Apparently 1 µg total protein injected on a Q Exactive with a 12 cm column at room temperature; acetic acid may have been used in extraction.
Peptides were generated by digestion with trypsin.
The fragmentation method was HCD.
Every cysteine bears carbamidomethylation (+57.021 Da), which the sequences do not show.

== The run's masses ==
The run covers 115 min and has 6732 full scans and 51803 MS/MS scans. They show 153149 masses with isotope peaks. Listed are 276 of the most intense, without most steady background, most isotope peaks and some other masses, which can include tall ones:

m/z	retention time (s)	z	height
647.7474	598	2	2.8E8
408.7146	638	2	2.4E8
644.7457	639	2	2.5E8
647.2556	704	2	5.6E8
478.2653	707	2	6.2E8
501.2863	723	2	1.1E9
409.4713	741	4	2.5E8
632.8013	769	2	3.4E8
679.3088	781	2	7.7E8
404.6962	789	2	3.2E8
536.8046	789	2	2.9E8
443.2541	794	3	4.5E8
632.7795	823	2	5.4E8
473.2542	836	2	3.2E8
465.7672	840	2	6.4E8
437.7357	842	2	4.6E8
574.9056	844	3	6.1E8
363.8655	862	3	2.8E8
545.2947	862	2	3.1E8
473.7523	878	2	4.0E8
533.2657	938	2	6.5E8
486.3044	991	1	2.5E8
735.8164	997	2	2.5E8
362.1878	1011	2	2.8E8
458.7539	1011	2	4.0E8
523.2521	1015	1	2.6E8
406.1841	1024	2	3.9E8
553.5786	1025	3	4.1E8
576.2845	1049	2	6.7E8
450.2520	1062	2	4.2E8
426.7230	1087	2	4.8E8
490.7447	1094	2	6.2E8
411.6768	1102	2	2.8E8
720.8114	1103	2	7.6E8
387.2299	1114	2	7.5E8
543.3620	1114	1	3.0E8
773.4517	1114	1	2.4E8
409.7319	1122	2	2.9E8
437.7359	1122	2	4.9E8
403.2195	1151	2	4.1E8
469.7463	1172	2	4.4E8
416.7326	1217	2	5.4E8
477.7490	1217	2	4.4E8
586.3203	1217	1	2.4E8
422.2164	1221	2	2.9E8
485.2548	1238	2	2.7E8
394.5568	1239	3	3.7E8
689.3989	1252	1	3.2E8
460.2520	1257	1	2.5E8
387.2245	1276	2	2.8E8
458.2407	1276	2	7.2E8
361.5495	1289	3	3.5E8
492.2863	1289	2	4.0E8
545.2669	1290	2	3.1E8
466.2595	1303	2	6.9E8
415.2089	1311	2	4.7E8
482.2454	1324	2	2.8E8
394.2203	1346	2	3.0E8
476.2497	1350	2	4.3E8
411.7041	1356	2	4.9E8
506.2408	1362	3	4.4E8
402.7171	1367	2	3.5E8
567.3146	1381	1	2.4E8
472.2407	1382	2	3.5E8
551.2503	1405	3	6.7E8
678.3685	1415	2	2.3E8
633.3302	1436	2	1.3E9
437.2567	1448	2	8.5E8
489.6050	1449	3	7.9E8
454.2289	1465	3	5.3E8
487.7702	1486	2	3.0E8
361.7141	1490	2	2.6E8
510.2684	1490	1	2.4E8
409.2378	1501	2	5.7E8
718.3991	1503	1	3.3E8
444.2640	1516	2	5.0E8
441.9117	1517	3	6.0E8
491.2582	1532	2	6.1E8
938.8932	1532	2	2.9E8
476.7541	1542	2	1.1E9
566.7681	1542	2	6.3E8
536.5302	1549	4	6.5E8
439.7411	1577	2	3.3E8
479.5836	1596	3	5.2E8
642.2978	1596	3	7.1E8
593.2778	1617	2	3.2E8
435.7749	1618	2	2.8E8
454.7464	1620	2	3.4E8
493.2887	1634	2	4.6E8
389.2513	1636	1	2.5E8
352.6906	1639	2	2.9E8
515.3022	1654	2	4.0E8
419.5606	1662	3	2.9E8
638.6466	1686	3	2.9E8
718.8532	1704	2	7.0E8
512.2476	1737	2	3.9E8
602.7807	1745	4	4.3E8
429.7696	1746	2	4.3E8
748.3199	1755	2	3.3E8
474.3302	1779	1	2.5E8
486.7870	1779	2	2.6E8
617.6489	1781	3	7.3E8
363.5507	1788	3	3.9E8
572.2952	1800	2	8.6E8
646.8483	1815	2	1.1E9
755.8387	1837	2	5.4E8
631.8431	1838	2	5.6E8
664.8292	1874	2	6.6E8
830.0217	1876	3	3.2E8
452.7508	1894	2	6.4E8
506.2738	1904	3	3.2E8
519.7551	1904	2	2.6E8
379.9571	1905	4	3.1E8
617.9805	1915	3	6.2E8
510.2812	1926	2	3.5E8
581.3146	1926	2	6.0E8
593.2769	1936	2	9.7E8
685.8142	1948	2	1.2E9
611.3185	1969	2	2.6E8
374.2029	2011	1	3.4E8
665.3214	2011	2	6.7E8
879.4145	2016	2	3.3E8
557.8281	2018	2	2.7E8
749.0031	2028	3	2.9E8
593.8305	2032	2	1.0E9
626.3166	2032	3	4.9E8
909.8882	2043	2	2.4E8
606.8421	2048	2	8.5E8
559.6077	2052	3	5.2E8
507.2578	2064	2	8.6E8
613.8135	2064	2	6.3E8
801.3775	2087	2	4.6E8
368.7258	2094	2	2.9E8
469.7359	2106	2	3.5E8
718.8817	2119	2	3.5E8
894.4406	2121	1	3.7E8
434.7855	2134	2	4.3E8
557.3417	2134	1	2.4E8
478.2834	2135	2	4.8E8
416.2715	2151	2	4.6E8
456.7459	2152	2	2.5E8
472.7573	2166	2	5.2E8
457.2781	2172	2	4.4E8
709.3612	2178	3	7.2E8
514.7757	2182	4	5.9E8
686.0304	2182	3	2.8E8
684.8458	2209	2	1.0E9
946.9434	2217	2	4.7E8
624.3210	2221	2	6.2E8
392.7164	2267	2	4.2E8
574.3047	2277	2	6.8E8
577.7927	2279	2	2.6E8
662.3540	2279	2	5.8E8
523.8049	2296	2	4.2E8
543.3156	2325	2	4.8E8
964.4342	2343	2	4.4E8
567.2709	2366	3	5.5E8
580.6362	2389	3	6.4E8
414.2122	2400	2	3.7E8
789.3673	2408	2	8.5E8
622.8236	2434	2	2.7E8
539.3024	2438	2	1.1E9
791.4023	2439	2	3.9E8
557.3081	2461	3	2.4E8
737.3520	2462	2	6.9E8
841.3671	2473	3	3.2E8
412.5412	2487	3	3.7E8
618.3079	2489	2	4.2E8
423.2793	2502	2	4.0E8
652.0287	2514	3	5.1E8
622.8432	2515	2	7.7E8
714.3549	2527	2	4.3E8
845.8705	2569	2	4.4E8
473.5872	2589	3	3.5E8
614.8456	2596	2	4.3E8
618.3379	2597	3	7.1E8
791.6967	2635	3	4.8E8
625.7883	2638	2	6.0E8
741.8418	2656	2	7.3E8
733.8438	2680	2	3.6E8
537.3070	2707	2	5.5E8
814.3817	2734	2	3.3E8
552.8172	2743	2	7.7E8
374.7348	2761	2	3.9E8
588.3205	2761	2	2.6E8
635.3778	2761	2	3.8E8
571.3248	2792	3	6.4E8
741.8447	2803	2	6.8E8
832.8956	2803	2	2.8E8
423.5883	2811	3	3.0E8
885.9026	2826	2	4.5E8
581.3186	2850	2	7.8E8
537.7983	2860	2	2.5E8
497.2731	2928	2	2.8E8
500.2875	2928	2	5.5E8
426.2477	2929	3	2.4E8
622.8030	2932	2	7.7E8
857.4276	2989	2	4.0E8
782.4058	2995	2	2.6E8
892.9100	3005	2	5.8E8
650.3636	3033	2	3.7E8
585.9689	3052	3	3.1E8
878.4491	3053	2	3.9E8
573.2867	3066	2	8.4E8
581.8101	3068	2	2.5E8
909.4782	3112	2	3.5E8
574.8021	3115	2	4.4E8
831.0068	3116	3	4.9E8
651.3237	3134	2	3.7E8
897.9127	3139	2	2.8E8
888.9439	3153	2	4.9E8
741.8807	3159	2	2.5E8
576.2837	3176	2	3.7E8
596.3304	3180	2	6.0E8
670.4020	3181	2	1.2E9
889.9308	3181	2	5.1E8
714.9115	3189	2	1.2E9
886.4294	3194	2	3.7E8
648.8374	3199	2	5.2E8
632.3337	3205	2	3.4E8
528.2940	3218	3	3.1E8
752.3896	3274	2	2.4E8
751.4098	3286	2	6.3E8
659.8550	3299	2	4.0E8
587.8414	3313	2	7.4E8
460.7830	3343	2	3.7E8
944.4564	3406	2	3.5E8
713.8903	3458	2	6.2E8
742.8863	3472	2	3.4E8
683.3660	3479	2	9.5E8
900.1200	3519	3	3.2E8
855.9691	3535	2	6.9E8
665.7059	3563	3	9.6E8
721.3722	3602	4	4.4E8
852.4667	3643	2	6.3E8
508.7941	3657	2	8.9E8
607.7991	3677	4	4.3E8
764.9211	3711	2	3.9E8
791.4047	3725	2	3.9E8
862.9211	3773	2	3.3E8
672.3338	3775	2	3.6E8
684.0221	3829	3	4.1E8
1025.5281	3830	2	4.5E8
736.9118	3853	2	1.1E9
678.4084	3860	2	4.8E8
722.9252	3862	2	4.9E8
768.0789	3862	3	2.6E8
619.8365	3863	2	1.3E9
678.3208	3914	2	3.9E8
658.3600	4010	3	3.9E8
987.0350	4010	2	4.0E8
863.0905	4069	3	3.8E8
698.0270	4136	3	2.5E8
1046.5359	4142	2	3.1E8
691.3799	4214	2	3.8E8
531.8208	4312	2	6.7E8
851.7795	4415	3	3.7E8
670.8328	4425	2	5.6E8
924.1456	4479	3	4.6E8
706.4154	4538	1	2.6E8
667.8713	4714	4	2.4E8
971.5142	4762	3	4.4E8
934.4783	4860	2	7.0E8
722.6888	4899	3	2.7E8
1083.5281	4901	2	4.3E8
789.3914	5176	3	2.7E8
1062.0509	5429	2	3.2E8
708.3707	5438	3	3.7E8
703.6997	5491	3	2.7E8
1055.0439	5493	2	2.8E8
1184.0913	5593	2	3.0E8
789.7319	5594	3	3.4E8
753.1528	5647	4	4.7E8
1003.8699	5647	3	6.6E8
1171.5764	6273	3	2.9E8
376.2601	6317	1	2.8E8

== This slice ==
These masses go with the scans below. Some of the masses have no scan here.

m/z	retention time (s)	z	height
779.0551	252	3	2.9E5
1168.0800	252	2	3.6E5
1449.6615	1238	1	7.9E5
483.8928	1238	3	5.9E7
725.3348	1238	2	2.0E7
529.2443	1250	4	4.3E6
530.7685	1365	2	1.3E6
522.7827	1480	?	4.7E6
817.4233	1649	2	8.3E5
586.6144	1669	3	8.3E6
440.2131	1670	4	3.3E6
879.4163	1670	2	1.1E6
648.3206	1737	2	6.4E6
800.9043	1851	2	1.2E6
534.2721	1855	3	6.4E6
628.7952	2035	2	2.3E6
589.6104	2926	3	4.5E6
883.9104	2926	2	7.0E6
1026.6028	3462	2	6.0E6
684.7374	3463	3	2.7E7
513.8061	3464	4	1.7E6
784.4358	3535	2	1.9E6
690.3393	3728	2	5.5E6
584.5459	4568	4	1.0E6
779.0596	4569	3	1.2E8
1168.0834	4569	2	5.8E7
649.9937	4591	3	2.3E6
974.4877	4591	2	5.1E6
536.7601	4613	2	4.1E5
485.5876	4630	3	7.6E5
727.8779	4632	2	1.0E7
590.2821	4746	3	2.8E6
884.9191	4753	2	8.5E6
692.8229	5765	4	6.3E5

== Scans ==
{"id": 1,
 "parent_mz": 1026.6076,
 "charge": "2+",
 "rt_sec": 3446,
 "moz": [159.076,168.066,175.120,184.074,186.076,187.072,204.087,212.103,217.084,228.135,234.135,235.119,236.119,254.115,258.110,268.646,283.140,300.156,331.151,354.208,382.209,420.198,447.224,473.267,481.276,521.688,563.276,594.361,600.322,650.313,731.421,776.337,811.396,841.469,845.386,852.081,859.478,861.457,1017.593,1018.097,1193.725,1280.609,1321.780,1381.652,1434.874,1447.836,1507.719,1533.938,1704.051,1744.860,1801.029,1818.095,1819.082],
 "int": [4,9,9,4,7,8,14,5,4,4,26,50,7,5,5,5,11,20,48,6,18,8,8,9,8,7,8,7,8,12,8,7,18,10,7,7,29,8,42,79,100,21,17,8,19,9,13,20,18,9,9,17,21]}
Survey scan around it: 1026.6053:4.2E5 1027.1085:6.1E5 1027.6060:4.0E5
Leading candidate: HPNAVVLQPPTVTISPLIR [90%]
Peaks accounted for: 175.120 [y1]; 212.103 [int PN]; 235.119 [b2]; 283.140 [int PNA]; 331.151 [b3-H2O]; 382.209 [int PNAV]; 420.198 [b4]; 481.276 [int PNAVV]; 594.361 [int PNAVVL]; 600.322 [b6-H2O]; 731.421 [b7]; 841.469 [b8-H2O]; 859.478 [b8]; 1017.593 [p-H2O²⁺]; 1018.097 [p-NH3²⁺]; 1193.725 [y11]; 1321.780 [y12]; 1434.874 [y13]; 1533.938 [y14]; 1704.051 [y16]; 1801.029 [y17-NH3]; 1818.095 [y17]

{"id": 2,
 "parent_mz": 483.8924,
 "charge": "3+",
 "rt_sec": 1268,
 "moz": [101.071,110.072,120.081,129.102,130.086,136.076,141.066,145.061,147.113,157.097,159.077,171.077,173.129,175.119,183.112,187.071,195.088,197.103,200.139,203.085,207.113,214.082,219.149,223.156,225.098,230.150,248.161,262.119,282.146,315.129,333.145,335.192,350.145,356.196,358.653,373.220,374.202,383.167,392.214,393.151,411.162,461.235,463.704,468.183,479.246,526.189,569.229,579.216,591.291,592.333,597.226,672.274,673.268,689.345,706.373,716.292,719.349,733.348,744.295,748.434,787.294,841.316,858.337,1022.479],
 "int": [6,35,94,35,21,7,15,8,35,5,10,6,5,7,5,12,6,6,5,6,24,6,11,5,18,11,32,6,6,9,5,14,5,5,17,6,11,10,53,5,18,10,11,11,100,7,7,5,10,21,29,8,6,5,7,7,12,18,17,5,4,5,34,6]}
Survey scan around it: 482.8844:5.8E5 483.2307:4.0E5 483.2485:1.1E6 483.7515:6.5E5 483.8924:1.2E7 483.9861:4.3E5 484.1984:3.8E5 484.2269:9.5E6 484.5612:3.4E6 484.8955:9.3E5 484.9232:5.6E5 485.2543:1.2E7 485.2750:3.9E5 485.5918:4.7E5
Leading candidate: ADSHGEFNLSGSTK [99%]
Peaks accounted for: 110.072 [imm. H]; 120.081 [imm. F]; 129.102 [y1-H2O]; 130.086 [y1-NH3]; 145.061 [int SG]; 147.113 [y1]; 159.077 [a2]; 187.071 [b2]; 195.088 [int HG]; 197.103 [int SH-CO]; 225.098 [int SH]; 230.150 [y2-H2O]; 248.161 [y2]; 262.119 [int FN]; 335.192 [y3]; 374.202 [y4-H2O]; 383.167 [a4]; 392.214 [y4]; 393.151 [b4-H2O]; 411.162 [b4]; 461.235 [y5-H2O]; 468.183 [b5]; 479.246 [y5]; 569.229 [a6]; 579.216 [b6-H2O]; 592.333 [y6]; 597.226 [b6]; 689.345 [y7-NH3]; 706.373 [y7]; 744.295 [b7]; 841.316 [b8-NH3]; 858.337 [b8]; 1022.479 [y10-NH3]

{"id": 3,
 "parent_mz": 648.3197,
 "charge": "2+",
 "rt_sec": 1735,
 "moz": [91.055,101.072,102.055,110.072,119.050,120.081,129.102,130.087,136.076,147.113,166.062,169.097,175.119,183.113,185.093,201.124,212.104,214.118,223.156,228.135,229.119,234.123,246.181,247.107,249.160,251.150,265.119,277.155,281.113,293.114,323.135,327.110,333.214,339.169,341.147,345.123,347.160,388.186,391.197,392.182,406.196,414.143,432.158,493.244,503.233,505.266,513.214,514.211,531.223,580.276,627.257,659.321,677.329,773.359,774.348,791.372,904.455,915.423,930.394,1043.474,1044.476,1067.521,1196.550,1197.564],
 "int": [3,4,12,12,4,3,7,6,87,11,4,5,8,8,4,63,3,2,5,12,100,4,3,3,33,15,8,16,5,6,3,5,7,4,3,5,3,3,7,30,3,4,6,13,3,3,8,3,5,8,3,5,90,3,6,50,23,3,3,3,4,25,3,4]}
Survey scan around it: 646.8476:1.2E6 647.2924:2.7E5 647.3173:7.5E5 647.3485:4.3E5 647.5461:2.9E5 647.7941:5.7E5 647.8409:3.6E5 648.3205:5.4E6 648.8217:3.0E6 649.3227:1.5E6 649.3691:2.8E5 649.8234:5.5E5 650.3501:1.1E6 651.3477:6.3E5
Leading candidate: VEYLNPSCSVK [99%]
Peaks accounted for: 102.055 [imm. E]; 129.102 [y1-H2O]; 130.087 [y1-NH3]; 136.076 [imm. Y]; 147.113 [y1]; 185.093 [int PS]; 201.124 [a2]; 212.104 [int NP]; 228.135 [int LN]; 229.119 [b2]; 246.181 [y2]; 249.160 [int YL-CO]; 265.119 [int EY-CO]; 277.155 [int YL]; 293.114 [int EY]; 327.110 [int PSC-H2O]; 333.214 [y3]; 339.169 [y6²⁺]; 345.123 [int PSC]; 388.186 [int EYL-H2O]; 391.197 [int YLN]; 392.182 [b3]; 406.196 [int EYL]; 432.158 [int PSCS]; 493.244 [y4]; 505.266 [b4]; 531.223 [int PSCSV]; 580.276 [y5]; 659.321 [y6-H2O]; 677.329 [y6]; 773.359 [y7-H2O]; 774.348 [y7-NH3]; 791.372 [y7]; 904.455 [y8]; 1067.521 [y9]

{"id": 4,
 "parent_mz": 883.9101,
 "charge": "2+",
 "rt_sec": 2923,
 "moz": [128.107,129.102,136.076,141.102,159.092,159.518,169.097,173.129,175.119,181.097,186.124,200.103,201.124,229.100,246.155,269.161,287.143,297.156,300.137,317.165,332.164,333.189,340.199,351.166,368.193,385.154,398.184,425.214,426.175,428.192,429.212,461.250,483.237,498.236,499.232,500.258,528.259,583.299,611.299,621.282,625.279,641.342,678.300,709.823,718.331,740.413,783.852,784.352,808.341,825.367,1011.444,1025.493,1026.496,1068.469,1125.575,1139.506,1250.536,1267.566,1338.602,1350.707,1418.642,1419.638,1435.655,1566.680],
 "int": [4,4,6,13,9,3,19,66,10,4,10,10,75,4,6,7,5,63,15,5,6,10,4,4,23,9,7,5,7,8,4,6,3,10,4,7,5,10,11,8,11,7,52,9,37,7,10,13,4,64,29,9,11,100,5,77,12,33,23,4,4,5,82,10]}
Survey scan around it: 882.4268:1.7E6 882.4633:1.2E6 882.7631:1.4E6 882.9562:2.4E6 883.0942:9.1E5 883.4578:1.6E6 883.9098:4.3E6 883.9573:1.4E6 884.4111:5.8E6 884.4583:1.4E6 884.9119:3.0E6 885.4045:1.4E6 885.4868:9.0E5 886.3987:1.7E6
Leading candidate: TVMPAQAGWFGCQSAR [99%]
Peaks accounted for: 141.102 [int PA-CO]; 159.092 [imm. W]; 169.097 [int PA]; 173.129 [a2]; 175.119 [y1]; 200.103 [int AQ]; 201.124 [b2]; 229.100 [int MP]; 246.155 [y2]; 297.156 [int PAQ]; 300.137 [int MPA]; 332.164 [b3]; 333.189 [y3]; 368.193 [int PAQA]; 425.214 [int PAQAG]; 461.250 [y4]; 500.258 [b5]; 621.282 [y5]; 625.279 [y11-H2O²⁺]; 678.300 [y6]; 709.823 [y13-NH3²⁺]; 718.331 [y13²⁺]; 783.852 [y14²⁺]; 784.352 [y14²⁺ 13C]; 808.341 [y7-NH3]; 825.367 [y7]; 1011.444 [y8]; 1068.469 [y9]; 1139.506 [y10]; 1250.536 [y11-NH3]; 1267.566 [y11]; 1338.602 [y12]; 1435.655 [y13]
Probably co-isolated: IYNHLVPTIDYSAMK (2+, m/z 882.96): 528.259 [b4]; 641.342 [b5]; 740.413 [b6]; 1025.493 [y9]

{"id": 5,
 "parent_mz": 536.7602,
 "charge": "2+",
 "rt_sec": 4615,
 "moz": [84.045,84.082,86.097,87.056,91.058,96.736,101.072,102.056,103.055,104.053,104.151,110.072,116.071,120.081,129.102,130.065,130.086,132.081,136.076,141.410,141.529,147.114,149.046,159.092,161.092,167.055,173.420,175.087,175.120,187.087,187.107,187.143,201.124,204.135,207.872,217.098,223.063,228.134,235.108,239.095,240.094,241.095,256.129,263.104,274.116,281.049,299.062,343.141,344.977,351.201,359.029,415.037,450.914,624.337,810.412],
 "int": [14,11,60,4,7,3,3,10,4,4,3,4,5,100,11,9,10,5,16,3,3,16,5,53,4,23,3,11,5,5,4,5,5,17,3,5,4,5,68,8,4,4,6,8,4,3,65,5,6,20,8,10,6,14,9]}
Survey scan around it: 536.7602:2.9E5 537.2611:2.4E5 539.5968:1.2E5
Leading candidate: DFWSSVFGK [99%]
Peaks accounted for: 84.082 [imm. K-NH3]; 120.081 [imm. F]; 129.102 [y1-H2O]; 130.086 [y1-NH3]; 147.114 [y1]; 159.092 [imm. W]; 187.107 [y2-NH3]; 204.135 [y2]; 235.108 [a2]; 263.104 [b2]; 351.201 [y3]; 624.337 [y6]; 810.412 [y7]

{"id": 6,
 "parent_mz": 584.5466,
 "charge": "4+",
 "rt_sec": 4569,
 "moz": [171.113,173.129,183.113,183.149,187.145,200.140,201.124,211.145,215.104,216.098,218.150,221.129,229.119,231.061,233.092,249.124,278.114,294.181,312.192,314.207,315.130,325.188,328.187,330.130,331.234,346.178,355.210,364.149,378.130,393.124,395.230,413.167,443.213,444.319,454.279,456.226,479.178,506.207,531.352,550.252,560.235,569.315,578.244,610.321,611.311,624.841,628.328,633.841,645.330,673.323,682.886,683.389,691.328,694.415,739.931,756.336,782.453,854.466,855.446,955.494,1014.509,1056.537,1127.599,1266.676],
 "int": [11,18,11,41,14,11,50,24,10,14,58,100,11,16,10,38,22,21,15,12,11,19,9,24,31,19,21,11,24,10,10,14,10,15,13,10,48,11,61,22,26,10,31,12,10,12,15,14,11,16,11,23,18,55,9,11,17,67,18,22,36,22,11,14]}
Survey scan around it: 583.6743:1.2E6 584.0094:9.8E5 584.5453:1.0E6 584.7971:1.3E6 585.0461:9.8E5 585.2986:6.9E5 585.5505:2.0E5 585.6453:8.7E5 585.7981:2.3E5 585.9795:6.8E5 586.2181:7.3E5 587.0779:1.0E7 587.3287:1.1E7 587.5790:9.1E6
Leading candidate: TFDDVLYNTPLTTCYSLIAK [99%]
Peaks accounted for: 183.149 [int PL-CO]; 200.140 [y2-H2O]; 201.124 [y2-NH3]; 211.145 [int PL]; 215.104 [int DV]; 216.098 [int NT]; 218.150 [y2]; 221.129 [a2]; 231.061 [int DD]; 249.124 [b2]; 278.114 [int YN]; 294.181 [int TPL-H2O]; 312.192 [int TPL]; 314.207 [y3-NH3]; 328.187 [int DVL]; 330.130 [int DDV]; 331.234 [y3]; 364.149 [b3]; 378.130 [int FDD]; 443.213 [int DDVL]; 444.319 [y4]; 479.178 [b4]; 531.352 [y5]; 550.252 [a5]; 560.235 [b5-H2O]; 578.244 [b5]; 624.841 [y11-H2O²⁺]; 633.841 [y11²⁺]; 673.323 [b6-H2O]; 691.328 [b6]; 694.415 [y6]; 955.494 [y8]; 1056.537 [y9]; 1266.676 [y11]
Probably co-isolated: DGQPLNMILDDGGDLTNLVHAK (4+, m/z 584.80): 355.210 [y3]; 454.279 [y4]; 756.336 [b7]; 782.453 [y7]

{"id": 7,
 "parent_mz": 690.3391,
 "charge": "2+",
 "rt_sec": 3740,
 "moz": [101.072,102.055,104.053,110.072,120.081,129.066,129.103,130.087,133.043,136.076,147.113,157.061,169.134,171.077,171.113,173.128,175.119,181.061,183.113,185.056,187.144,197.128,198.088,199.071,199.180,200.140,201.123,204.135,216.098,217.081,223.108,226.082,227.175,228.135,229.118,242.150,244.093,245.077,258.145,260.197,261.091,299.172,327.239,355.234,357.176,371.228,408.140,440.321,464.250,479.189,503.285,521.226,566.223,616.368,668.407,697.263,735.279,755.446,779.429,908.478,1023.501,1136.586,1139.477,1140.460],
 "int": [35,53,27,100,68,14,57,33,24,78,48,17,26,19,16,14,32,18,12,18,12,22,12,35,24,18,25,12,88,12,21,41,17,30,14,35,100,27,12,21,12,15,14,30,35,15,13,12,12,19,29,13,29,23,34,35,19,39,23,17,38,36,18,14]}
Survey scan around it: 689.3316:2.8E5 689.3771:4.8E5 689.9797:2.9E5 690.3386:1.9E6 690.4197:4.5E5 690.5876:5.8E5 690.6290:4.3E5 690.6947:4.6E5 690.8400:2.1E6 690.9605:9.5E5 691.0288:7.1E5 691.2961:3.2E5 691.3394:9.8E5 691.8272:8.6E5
Leading candidate: NELDEYLNELK [99%]
Peaks accounted for: 102.055 [imm. E]; 129.103 [y1-H2O]; 130.087 [y1-NH3]; 136.076 [imm. Y]; 147.113 [y1]; 216.098 [a2]; 226.082 [b2-H2O]; 244.093 [b2]; 260.197 [y2]; 357.176 [b3]; 371.228 [y3-H2O]; 408.140 [int DEY]; 503.285 [y4]; 521.226 [int LDEY]; 616.368 [y5]; 779.429 [y6]; 908.478 [y7]; 1023.501 [y8]; 1136.586 [y9]

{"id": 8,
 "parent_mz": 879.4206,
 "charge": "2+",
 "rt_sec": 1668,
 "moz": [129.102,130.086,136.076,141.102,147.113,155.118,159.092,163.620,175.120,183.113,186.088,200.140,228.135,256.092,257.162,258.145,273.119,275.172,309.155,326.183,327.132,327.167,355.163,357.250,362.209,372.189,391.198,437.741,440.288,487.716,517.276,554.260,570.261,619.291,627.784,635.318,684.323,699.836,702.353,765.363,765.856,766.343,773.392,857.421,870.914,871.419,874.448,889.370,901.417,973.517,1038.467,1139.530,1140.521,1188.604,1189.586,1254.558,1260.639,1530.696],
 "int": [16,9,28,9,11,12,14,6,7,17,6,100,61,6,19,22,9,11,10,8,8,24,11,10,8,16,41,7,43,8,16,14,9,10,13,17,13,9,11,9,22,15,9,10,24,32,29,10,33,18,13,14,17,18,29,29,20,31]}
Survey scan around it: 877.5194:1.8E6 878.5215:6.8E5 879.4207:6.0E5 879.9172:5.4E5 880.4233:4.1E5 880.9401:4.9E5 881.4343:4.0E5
Leading candidate: NIYLDTHHESSWQK [99%]
Peaks accounted for: 129.102 [y1-H2O]; 130.086 [y1-NH3]; 136.076 [imm. Y]; 147.113 [y1]; 159.092 [imm. W]; 200.140 [a2]; 228.135 [b2]; 257.162 [y2-H2O]; 258.145 [y2-NH3]; 275.172 [y2]; 391.198 [b3]; 570.261 [y9²⁺]; 627.784 [y10²⁺]; 635.318 [y5]; 684.323 [y11²⁺]; 702.353 [b6-H2O]; 765.856 [y12²⁺]; 857.421 [b7]; 870.914 [p-NH3²⁺]; 871.419 [p-NH3²⁺ 13C]; 901.417 [y7]; 1038.467 [y8]; 1139.530 [y9]; 1254.558 [y10]; 1530.696 [y12]

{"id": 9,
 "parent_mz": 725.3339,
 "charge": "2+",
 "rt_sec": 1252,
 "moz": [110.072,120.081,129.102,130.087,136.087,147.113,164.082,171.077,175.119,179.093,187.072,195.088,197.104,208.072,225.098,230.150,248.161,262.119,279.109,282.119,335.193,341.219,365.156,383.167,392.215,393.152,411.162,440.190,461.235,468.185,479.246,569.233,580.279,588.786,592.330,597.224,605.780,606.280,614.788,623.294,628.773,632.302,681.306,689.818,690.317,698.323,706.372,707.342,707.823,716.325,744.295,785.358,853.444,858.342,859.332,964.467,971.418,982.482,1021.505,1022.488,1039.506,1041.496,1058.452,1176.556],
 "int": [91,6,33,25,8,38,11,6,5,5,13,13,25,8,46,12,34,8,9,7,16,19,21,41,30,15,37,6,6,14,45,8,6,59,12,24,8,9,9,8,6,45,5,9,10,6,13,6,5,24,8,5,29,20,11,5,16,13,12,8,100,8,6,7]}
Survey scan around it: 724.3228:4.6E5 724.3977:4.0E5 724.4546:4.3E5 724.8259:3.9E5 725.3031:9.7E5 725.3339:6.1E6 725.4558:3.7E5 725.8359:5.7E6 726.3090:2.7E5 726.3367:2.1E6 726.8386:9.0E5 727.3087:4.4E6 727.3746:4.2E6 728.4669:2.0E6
Same neutral mass as scan 2, at another charge and at about the same time. Shared peaks include that scan's b8, y1, y2, y3, y4, y5, y6 and y7.
Leading candidate: ADSHGEFNLSGSTK [99%]
Peaks accounted for: 110.072 [imm. H]; 120.081 [imm. F]; 129.102 [y1-H2O]; 130.087 [y1-NH3]; 147.113 [y1]; 187.072 [b2]; 195.088 [int HG]; 197.104 [int SH-CO]; 225.098 [int SH]; 230.150 [y2-H2O]; 248.161 [y2]; 262.119 [int FN]; 282.119 [int SHG]; 335.193 [y3]; 383.167 [a4]; 392.215 [y4]; 393.152 [b4-H2O]; 411.162 [b4]; 440.190 [a5]; 461.235 [y5-H2O]; 468.185 [b5]; 479.246 [y5]; 569.233 [a6]; 580.279 [y11-NH3²⁺]; 588.786 [y11²⁺]; 592.330 [y6]; 597.224 [b6]; 623.294 [y12-H2O²⁺]; 632.302 [y12²⁺]; 681.306 [y13-NH3²⁺]; 689.818 [y13²⁺]; 690.317 [y13²⁺ 13C]; 706.372 [y7]; 716.325 [p-H2O²⁺]; 744.295 [b7]; 853.444 [y8]; 858.342 [b8]; 964.467 [y9-H2O]; 971.418 [b9]; 982.482 [y9]; 1021.505 [y10-H2O]; 1022.488 [y10-NH3]; 1039.506 [y10]; 1058.452 [b10]; 1176.556 [y11]

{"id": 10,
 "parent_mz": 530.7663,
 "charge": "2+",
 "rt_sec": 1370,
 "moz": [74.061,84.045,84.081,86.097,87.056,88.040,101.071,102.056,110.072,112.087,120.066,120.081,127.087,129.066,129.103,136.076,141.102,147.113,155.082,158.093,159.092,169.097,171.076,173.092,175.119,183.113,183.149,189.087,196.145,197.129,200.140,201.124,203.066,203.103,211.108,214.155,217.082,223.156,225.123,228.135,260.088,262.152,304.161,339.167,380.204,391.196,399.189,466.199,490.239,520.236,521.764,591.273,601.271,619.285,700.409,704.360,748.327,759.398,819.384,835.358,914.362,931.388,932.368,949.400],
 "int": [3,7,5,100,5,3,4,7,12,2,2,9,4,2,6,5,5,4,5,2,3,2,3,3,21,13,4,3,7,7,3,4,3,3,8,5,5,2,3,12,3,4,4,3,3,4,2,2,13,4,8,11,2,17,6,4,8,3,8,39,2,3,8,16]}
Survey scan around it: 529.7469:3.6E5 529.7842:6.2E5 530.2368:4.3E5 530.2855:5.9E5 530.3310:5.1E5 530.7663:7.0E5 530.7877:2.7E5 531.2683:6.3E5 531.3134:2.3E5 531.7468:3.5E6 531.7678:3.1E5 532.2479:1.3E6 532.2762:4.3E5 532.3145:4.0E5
Leading candidate: QLDLAESER [99%]
Peaks accounted for: 84.045 [imm. E-H2O]; 86.097 [imm. L/I]; 88.040 [imm. D]; 101.071 [a1]; 102.056 [imm. E]; 112.087 [imm. R-NH3]; 158.093 [y1-NH3]; 175.119 [y1]; 214.155 [a2]; 225.123 [b2-NH3]; 304.161 [y2]; 339.167 [b3-H2O]; 391.196 [y3]; 520.236 [y4]; 521.764 [p-H2O²⁺]; 591.273 [y5]; 704.360 [y6]; 819.384 [y7]
Probably co-isolated: LNSEEWER (2+, m/z 531.74): 228.135 [b2]; 490.239 [y3]; 619.285 [y4]; 748.327 [y5]; 835.358 [y6]; 949.400 [y7]

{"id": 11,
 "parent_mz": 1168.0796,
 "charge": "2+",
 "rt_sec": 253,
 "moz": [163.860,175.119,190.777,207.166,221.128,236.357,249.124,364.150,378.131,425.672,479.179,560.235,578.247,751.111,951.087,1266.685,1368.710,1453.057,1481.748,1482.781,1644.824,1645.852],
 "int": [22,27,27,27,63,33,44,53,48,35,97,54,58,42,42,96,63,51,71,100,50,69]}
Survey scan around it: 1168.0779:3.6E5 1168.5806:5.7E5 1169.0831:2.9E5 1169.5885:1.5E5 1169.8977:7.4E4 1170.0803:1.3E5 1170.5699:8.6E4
The same neutral mass as scan 6, in a different charge state, but 72 min earlier. The peaks in common include that scan's b2, b3, b4, b5 and y11.
Leading candidate: TFDDVLYNTPLTTCYSLIAK [90%]
Peaks accounted for: 221.128 [a2]; 249.124 [b2]; 364.150 [b3]; 378.131 [int FDD]; 479.179 [b4]; 560.235 [b5-H2O]; 578.247 [b5]; 1266.685 [y11]; 1481.748 [y13]; 1644.824 [y14]

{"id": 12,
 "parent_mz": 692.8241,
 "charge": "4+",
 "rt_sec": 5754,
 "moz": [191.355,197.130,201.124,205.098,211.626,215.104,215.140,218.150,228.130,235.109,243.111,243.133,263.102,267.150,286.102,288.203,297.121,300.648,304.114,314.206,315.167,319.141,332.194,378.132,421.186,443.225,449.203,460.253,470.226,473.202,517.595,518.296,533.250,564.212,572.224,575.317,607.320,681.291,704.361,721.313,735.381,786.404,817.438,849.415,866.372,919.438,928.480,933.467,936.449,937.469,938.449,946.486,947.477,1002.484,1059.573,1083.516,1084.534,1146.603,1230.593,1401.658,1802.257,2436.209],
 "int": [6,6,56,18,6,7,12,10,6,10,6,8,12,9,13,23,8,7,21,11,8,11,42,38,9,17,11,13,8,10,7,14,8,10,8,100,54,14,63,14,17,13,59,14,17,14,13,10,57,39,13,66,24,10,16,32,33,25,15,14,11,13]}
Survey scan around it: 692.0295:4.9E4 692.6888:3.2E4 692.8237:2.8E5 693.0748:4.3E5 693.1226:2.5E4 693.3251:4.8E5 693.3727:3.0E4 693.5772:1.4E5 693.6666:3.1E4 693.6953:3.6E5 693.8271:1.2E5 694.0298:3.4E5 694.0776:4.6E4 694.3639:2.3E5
Leading candidate: GFFDDVQGVTSDVGNFFSNQFQNAK [99%]
Peaks accounted for: 201.124 [y2-NH3]; 205.098 [b2]; 218.150 [y2]; 286.102 [int TSD-H2O]; 304.114 [int TSD]; 315.167 [y3-NH3]; 319.141 [int GNF]; 332.194 [y3]; 378.132 [int FDD]; 443.225 [y4-NH3]; 460.253 [y4]; 564.212 [b5-H2O]; 607.320 [y5]; 681.291 [b6]; 735.381 [y6]; 849.415 [y7]; 866.372 [b8]; 919.438 [y8-NH3]; 936.449 [y8]; 1083.516 [y9]; 1230.593 [y10]; 1401.658 [y12]

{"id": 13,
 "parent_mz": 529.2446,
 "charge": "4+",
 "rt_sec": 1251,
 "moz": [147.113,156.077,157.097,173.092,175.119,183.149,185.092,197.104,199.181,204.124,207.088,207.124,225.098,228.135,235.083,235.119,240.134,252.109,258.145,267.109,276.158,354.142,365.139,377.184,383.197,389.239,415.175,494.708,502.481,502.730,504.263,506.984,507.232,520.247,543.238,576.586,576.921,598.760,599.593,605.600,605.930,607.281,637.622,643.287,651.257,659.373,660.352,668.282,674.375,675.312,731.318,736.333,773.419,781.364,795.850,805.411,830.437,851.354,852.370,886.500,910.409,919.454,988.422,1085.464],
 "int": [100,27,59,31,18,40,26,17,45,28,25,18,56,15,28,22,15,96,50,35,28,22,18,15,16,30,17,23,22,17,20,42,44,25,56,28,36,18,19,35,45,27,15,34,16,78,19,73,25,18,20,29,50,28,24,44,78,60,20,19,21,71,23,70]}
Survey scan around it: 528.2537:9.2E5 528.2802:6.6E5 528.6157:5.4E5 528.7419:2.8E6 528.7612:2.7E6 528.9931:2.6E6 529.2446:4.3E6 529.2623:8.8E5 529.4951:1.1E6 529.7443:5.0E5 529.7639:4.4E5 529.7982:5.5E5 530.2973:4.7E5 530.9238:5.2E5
Leading candidate: SPISHETFQPHDECNSVK isolated at M+2 [99%]
Peaks accounted for: 147.113 [y1]; 157.097 [a2]; 185.092 [b2]; 354.142 [int SHE]; 377.184 [int TFQ]; 494.708 [y8²⁺]; 504.263 [b5-H2O]; 506.984 [y17⁴⁺]; 507.232 [y17⁴⁺ 13C]; 543.238 [y9²⁺]; 576.586 [y14³⁺]; 576.921 [y14³⁺ 13C]; 598.760 [y10-NH3²⁺]; 605.600 [y15³⁺]; 605.930 [y15³⁺ 13C]; 607.281 [y5]; 643.287 [y16³⁺]; 731.318 [y12²⁺]; 736.333 [y6]; 795.850 [y13²⁺]; 851.354 [y7]; 988.422 [y8]; 1085.464 [y9]

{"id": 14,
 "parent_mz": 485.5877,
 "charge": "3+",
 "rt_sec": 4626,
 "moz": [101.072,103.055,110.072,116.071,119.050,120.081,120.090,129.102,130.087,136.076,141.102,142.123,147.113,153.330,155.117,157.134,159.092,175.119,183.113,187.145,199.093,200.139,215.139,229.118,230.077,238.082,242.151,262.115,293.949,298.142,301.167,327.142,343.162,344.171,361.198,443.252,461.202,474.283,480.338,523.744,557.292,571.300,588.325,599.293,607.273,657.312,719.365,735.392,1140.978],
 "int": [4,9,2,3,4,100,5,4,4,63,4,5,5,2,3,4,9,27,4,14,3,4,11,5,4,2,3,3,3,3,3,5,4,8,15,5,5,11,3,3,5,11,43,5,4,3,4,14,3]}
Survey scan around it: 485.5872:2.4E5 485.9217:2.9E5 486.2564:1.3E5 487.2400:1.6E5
Leading candidate: LTLDNYFNLWR [99%]
Peaks accounted for: 120.081 [imm. F]; 136.076 [imm. Y]; 159.092 [imm. W]; 175.119 [y1]; 187.145 [a2]; 215.139 [b2]; 229.118 [int LD]; 230.077 [int DN]; 343.162 [int LDN]; 344.171 [y2-NH3]; 361.198 [y2]; 443.252 [b4]; 474.283 [y3]; 557.292 [b5]; 571.300 [y4-NH3]; 588.325 [y4]; 735.392 [y5]

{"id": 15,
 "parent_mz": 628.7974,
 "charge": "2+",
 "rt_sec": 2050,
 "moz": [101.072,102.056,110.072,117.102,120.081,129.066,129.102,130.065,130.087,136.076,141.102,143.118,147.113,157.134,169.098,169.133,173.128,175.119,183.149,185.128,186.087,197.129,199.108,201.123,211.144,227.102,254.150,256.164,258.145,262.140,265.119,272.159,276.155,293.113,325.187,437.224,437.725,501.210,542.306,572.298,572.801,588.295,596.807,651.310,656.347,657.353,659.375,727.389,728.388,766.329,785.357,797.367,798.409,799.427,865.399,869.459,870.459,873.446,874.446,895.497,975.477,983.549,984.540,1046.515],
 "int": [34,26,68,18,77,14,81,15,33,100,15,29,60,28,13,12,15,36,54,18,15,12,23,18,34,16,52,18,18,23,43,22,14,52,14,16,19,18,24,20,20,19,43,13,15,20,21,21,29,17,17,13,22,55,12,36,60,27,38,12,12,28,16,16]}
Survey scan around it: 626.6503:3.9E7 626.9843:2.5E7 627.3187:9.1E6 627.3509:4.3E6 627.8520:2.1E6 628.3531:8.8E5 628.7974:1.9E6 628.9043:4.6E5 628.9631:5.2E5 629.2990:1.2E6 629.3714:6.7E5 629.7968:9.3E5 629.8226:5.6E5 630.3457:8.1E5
Leading candidate: YEVVDFNNEK [99%]
Peaks accounted for: 102.056 [imm. E]; 120.081 [imm. F]; 129.102 [y1-H2O]; 130.087 [y1-NH3]; 136.076 [imm. Y]; 147.113 [y1]; 258.145 [y2-H2O]; 265.119 [a2]; 276.155 [y2]; 293.113 [b2]; 651.310 [y5]; 766.329 [y6]; 865.399 [y7]

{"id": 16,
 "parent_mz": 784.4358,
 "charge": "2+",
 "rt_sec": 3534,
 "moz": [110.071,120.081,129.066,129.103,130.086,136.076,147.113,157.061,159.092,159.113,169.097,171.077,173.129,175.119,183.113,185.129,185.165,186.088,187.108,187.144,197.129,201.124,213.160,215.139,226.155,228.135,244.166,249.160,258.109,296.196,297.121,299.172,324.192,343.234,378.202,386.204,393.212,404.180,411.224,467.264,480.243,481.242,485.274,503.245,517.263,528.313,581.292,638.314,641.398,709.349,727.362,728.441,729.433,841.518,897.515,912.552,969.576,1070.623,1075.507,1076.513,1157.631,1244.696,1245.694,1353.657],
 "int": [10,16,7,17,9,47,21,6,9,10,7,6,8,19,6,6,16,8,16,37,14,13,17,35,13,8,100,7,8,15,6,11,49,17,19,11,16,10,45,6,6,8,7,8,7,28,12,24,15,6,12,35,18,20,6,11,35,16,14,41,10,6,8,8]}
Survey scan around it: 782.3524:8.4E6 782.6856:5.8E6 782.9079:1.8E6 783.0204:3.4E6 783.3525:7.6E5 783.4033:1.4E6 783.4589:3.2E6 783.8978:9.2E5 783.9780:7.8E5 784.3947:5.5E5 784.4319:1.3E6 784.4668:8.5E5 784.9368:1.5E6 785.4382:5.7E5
Leading candidate: (pyro)-QIVSSTGALSLGQVPK [90%]
Peaks accounted for: 129.066 [int GA]; 129.103 [y1-H2O]; 130.086 [y1-NH3]; 147.113 [y1]; 159.113 [int VS-CO]; 169.097 [int VS-H2O]; 173.129 [int LS-CO]; 183.113 [int LS-H2O]; 185.129 [int AL]; 185.165 [int IV-CO]; 186.088 [int GQ]; 187.108 [int VS]; 197.129 [a2]; 201.124 [int LS]; 213.160 [int IV]; 226.155 [y2-H2O]; 228.135 [int QV]; 244.166 [y2]; 296.196 [a3]; 299.172 [int LGQ]; 324.192 [b3]; 343.234 [y3]; 386.204 [int SLGQ]; 393.212 [b4-H2O]; 411.224 [b4]; 480.243 [b5-H2O]; 528.313 [y5]; 581.292 [b6-H2O]; 638.314 [b7-H2O]; 641.398 [y6]; 709.349 [b8-H2O]; 727.362 [b8]; 841.518 [y8]; 912.552 [y9]; 969.576 [y10]; 1070.623 [y11]; 1244.696 [y13]; 1245.694 [y13 13C]

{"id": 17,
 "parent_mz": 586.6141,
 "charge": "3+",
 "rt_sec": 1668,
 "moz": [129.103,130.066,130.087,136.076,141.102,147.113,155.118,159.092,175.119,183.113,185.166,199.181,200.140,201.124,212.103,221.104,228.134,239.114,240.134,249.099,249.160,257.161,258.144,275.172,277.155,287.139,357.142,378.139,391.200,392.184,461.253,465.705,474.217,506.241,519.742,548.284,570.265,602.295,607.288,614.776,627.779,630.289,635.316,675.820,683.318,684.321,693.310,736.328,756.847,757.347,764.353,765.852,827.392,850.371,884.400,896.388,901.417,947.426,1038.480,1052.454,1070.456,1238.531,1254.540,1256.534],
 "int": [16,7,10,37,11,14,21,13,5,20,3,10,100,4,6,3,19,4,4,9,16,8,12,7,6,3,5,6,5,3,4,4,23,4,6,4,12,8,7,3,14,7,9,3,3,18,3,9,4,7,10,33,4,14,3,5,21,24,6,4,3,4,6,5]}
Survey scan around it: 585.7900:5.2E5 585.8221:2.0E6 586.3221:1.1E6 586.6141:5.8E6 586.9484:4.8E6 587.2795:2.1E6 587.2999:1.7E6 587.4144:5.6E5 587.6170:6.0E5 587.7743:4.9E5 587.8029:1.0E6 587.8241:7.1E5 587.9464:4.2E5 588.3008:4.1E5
The same neutral mass as scan 8, in a different charge state and at about the same time. Recurring here: scan 8's y5, y7, y8, y9²⁺, y10, y10²⁺, y11²⁺ and y12²⁺.
Leading candidate: NIYLDTHHESSWQK [99%]
Peaks accounted for: 129.103 [y1-H2O]; 130.087 [y1-NH3]; 136.076 [imm. Y]; 147.113 [y1]; 159.092 [imm. W]; 200.140 [a2]; 221.104 [int TH-H2O]; 228.134 [b2]; 239.114 [int TH]; 249.160 [int IY-CO]; 257.161 [y2-H2O]; 258.144 [y2-NH3]; 275.172 [y2]; 277.155 [int IY]; 391.200 [b3]; 392.184 [int YLD]; 461.253 [y3]; 519.742 [y8²⁺]; 548.284 [y4]; 570.265 [y9²⁺]; 627.779 [y10²⁺]; 635.316 [y5]; 684.321 [y11²⁺]; 756.847 [y12-H2O²⁺]; 757.347 [y12-NH3²⁺]; 764.353 [y6]; 765.852 [y12²⁺]; 901.417 [y7]; 1038.480 [y8]; 1254.540 [y10]

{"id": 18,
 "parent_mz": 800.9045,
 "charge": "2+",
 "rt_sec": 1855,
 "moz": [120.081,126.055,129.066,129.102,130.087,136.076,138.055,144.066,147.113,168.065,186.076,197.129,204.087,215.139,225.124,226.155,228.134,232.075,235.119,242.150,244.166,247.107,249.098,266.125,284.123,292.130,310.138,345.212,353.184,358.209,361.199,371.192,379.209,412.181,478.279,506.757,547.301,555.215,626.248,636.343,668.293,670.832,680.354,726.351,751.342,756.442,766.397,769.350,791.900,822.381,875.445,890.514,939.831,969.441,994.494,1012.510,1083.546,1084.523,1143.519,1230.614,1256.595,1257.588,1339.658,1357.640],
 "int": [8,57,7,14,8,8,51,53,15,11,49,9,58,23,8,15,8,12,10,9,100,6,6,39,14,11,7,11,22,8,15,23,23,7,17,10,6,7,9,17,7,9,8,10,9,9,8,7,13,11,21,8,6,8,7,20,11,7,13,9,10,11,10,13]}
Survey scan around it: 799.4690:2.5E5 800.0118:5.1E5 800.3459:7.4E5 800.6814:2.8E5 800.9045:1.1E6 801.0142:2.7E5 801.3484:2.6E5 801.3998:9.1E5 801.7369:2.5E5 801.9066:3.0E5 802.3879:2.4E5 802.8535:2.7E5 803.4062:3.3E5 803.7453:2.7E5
Leading candidate: EIQFAHSSQDLTPK [99%]
Peaks accounted for: 120.081 [imm. F]; 129.102 [y1-H2O]; 130.087 [y1-NH3]; 147.113 [y1]; 215.139 [a2]; 225.124 [b2-H2O]; 226.155 [y2-H2O]; 244.166 [y2]; 345.212 [y3]; 353.184 [b3-H2O]; 371.192 [b3]; 506.757 [y9²⁺]; 670.832 [y12-H2O²⁺]; 726.351 [b6]; 791.900 [p-H2O²⁺]; 875.445 [y8]; 994.494 [y9-H2O]; 1012.510 [y9]; 1083.546 [y10]; 1143.519 [b10]; 1230.614 [y11]; 1256.595 [b11]; 1257.588 [b11 13C]; 1357.640 [b12]

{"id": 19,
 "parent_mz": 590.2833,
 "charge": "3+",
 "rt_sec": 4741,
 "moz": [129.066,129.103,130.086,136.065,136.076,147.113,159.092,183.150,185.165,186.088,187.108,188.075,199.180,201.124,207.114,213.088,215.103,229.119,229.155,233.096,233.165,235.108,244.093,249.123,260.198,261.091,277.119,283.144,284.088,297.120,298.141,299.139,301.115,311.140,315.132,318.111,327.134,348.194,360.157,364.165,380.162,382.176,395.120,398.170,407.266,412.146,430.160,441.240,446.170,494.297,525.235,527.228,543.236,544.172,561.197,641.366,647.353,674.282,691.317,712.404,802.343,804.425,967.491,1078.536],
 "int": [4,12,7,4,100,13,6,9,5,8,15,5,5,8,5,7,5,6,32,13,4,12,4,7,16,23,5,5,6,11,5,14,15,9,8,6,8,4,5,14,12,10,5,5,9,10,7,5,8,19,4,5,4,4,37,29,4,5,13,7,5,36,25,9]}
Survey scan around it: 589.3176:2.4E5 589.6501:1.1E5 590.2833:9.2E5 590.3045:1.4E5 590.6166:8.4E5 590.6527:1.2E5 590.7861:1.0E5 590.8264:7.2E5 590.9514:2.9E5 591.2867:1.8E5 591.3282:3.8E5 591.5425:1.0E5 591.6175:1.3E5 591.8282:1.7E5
Leading candidate: MEGQDLQYYFSFLK [99%]
Peaks accounted for: 129.103 [y1-H2O]; 130.086 [y1-NH3]; 136.076 [imm. Y]; 147.113 [y1]; 186.088 [int GQ]; 201.124 [int DL-CO]; 207.114 [int FS-CO]; 229.119 [int DL]; 233.096 [a2]; 235.108 [int FS]; 244.093 [int QD]; 260.198 [y2]; 261.091 [b2]; 283.144 [int YF-CO]; 297.120 [int EGQ-H2O]; 299.139 [int YY-CO]; 301.115 [int GQD]; 311.140 [int YF]; 315.132 [int EGQ]; 318.111 [b3]; 327.134 [int YY]; 348.194 [int SFL]; 364.165 [int FSF-H2O]; 380.162 [int YFS-H2O]; 382.176 [int FSF]; 398.170 [int YFS]; 407.266 [y3]; 430.160 [int EGQD]; 446.170 [b4]; 494.297 [y4]; 544.172 [b5-NH3]; 561.197 [b5]; 641.366 [y5]; 674.282 [b6]; 802.343 [b7]; 804.425 [y6]; 967.491 [y7]; 1078.536 [y8-NH3]

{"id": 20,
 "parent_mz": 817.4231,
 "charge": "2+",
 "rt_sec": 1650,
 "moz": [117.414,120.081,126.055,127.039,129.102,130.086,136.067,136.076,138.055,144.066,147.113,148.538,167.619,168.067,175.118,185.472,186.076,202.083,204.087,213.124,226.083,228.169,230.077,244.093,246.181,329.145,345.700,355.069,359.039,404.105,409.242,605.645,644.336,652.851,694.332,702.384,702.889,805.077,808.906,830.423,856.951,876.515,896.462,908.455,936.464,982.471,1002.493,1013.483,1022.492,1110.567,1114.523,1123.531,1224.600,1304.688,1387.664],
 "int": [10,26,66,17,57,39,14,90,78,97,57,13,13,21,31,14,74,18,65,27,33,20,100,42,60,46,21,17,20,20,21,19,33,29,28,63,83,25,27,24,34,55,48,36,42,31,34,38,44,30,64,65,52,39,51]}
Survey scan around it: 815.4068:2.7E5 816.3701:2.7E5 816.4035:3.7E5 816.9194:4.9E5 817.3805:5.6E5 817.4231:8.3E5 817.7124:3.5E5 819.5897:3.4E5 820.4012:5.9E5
Leading candidate: NDVPSRPSSVANYVK isolated at M+1 [90%]
Peaks accounted for: 129.102 [y1-H2O]; 130.086 [y1-NH3]; 136.076 [imm. Y]; 147.113 [y1]; 202.083 [a2]; 228.169 [y2-H2O]; 230.077 [b2]; 246.181 [y2]; 329.145 [b3]; 409.242 [y3]; 644.336 [y12-NH3²⁺]; 652.851 [y12²⁺]; 694.332 [b13²⁺]; 702.384 [y13²⁺]; 702.889 [y13²⁺ 13C]; 1022.492 [b10-NH3]; 1224.600 [b12]; 1304.688 [y12]; 1387.664 [b13]

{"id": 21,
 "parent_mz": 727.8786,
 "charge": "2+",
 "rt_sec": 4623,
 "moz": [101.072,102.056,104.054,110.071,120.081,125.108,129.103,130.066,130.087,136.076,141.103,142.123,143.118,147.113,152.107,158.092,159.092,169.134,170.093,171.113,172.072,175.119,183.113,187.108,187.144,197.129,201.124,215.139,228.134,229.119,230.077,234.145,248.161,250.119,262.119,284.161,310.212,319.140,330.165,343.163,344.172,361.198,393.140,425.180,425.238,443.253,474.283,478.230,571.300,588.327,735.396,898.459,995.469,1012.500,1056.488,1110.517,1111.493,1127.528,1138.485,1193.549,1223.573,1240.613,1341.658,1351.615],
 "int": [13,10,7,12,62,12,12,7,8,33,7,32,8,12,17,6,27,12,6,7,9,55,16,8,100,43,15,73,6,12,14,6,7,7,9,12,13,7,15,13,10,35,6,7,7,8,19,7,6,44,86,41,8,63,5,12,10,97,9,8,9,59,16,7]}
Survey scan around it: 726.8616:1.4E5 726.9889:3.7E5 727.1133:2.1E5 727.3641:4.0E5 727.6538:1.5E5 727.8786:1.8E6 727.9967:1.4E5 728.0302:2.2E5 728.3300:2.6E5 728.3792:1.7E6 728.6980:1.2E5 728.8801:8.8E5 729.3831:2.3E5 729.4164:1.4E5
Same neutral mass as scan 14, in a different charge state and at about the same time. The peaks in common include that scan's b2, b4, y1, y2, y3, y4 and y5.
Leading candidate: LTLDNYFNLWR [99%]
Peaks accounted for: 120.081 [imm. F]; 136.076 [imm. Y]; 158.092 [y1-NH3]; 159.092 [imm. W]; 175.119 [y1]; 187.144 [a2]; 197.129 [b2-H2O]; 201.124 [int LD-CO]; 215.139 [b2]; 228.134 [int NL]; 229.119 [int LD]; 230.077 [int DN]; 262.119 [int FN]; 310.212 [b3-H2O]; 330.165 [int TLD]; 343.163 [int LDN]; 344.172 [y2-NH3]; 361.198 [y2]; 393.140 [int DNY]; 425.180 [int NYF]; 425.238 [b4-H2O]; 443.253 [b4]; 474.283 [y3]; 571.300 [y4-NH3]; 588.327 [y4]; 735.396 [y5]; 898.459 [y6]; 995.469 [y7-NH3]; 1012.500 [y7]; 1127.528 [y8]; 1240.613 [y9]; 1341.658 [y10]

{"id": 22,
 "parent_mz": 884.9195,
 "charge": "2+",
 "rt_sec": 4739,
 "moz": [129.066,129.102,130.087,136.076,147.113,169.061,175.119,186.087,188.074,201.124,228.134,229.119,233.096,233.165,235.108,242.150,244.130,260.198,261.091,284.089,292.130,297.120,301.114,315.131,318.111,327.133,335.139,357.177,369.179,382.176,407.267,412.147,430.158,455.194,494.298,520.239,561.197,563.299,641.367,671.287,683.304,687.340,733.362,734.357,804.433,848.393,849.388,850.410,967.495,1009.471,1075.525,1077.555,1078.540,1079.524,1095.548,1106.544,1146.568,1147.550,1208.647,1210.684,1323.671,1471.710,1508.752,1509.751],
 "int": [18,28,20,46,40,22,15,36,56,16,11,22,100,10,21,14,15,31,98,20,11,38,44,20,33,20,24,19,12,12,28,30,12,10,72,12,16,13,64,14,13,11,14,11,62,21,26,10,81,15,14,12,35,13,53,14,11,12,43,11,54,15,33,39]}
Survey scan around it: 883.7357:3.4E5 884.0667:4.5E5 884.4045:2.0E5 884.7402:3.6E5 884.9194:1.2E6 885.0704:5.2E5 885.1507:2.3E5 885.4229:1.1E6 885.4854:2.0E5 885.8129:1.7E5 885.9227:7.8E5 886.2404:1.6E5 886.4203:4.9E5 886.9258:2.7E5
Same neutral mass as scan 19, in a different charge state and at about the same time. Recurring here: scan 19's b5, y1, y2, y3, y4, y5, y6 and y7.
Leading candidate: MEGQDLQYYFSFLK [99%]
Peaks accounted for: 129.102 [y1-H2O]; 130.087 [y1-NH3]; 136.076 [imm. Y]; 147.113 [y1]; 186.087 [int GQ]; 201.124 [int DL-CO]; 229.119 [int DL]; 233.096 [a2]; 235.108 [int FS]; 242.150 [int LQ]; 260.198 [y2]; 261.091 [b2]; 292.130 [int QY]; 297.120 [int EGQ-H2O]; 301.114 [int GQD]; 315.131 [int EGQ]; 318.111 [b3]; 327.133 [int YY]; 357.177 [int QDL]; 382.176 [int FSF]; 407.267 [y3]; 430.158 [int EGQD]; 455.194 [int QYY]; 494.298 [y4]; 520.239 [int DLQY]; 561.197 [b5]; 641.367 [y5]; 804.433 [y6]; 967.495 [y7]; 1077.555 [y8-H2O]; 1078.540 [y8-NH3]; 1095.548 [y8]; 1208.647 [y9]; 1323.671 [y10]; 1508.752 [y12]; 1509.751 [y12 13C]

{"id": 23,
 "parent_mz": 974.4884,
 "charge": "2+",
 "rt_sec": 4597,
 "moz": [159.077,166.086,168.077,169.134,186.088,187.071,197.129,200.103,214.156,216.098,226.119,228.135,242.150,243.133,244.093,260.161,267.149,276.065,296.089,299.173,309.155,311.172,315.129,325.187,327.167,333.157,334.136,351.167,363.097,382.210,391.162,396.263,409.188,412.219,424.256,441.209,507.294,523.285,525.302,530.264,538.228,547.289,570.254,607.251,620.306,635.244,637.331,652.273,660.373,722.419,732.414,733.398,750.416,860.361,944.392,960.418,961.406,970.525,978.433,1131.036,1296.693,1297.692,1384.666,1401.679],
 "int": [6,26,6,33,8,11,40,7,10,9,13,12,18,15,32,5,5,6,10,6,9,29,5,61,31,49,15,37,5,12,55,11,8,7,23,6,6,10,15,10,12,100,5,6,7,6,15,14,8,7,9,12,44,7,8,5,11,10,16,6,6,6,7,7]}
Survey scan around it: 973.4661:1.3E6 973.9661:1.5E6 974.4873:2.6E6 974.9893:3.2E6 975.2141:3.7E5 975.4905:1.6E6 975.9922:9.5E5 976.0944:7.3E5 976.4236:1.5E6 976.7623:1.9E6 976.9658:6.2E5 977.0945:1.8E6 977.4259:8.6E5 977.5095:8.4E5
Leading candidate: NEFFNPQTPVNIPVQGF [99%]
Peaks accounted for: 166.086 [y1]; 216.098 [a2]; 244.093 [b2]; 309.155 [int PQT-H2O]; 311.172 [int PVN]; 325.187 [int NIP]; 327.167 [int PQT]; 333.157 [y3-H2O]; 334.136 [y3-NH3]; 351.167 [y3]; 382.210 [int PVQG]; 391.162 [b3]; 409.188 [int FFN]; 412.219 [int TPVN]; 424.256 [int PVNI]; 441.209 [int NPQT]; 523.285 [int PQTPV]; 530.264 [y5-NH3]; 538.228 [b4]; 547.289 [y5]; 635.244 [b5-NH3]; 637.331 [int PQTPVN]; 652.273 [b5]; 660.373 [y6]; 860.361 [b7-NH3]; 960.418 [b8-H2O]; 961.406 [b8-NH3]; 978.433 [b8]; 1296.693 [y12]; 1297.692 [y12 13C]; 1384.666 [b12-NH3]; 1401.679 [b12]

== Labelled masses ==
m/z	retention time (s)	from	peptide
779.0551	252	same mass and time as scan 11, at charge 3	TFDDVLYNTPLTTCYSLIAK
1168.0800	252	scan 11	TFDDVLYNTPLTTCYSLIAK
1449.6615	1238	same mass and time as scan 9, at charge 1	ADSHGEFNLSGSTK
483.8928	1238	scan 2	ADSHGEFNLSGSTK
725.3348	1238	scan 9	ADSHGEFNLSGSTK
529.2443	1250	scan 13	SPISHETFQPHDECNSVK isolated at M+2
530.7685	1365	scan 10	QLDLAESER
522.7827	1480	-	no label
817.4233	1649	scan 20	NDVPSRPSSVANYVK isolated at M+1
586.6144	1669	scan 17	NIYLDTHHESSWQK
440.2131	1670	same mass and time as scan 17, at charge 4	NIYLDTHHESSWQK
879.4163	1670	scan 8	NIYLDTHHESSWQK
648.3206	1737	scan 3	VEYLNPSCSVK
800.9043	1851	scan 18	EIQFAHSSQDLTPK
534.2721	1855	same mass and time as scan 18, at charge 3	EIQFAHSSQDLTPK
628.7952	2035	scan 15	YEVVDFNNEK
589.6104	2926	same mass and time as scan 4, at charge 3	TVMPAQAGWFGCQSAR
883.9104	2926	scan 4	TVMPAQAGWFGCQSAR
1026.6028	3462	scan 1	HPNAVVLQPPTVTISPLIR
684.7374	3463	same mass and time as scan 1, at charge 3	HPNAVVLQPPTVTISPLIR
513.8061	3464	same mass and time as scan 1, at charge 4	HPNAVVLQPPTVTISPLIR
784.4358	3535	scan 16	(pyro)-QIVSSTGALSLGQVPK
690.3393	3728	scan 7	NELDEYLNELK
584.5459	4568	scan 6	TFDDVLYNTPLTTCYSLIAK
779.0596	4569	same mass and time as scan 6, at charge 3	TFDDVLYNTPLTTCYSLIAK
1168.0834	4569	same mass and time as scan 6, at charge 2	TFDDVLYNTPLTTCYSLIAK
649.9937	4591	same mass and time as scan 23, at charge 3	NEFFNPQTPVNIPVQGF
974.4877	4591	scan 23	NEFFNPQTPVNIPVQGF
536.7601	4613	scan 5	DFWSSVFGK
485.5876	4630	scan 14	LTLDNYFNLWR
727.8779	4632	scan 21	LTLDNYFNLWR
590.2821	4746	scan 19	MEGQDLQYYFSFLK
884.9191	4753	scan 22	MEGQDLQYYFSFLK
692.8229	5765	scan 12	GFFDDVQGVTSDVGNFFSNQFQNAK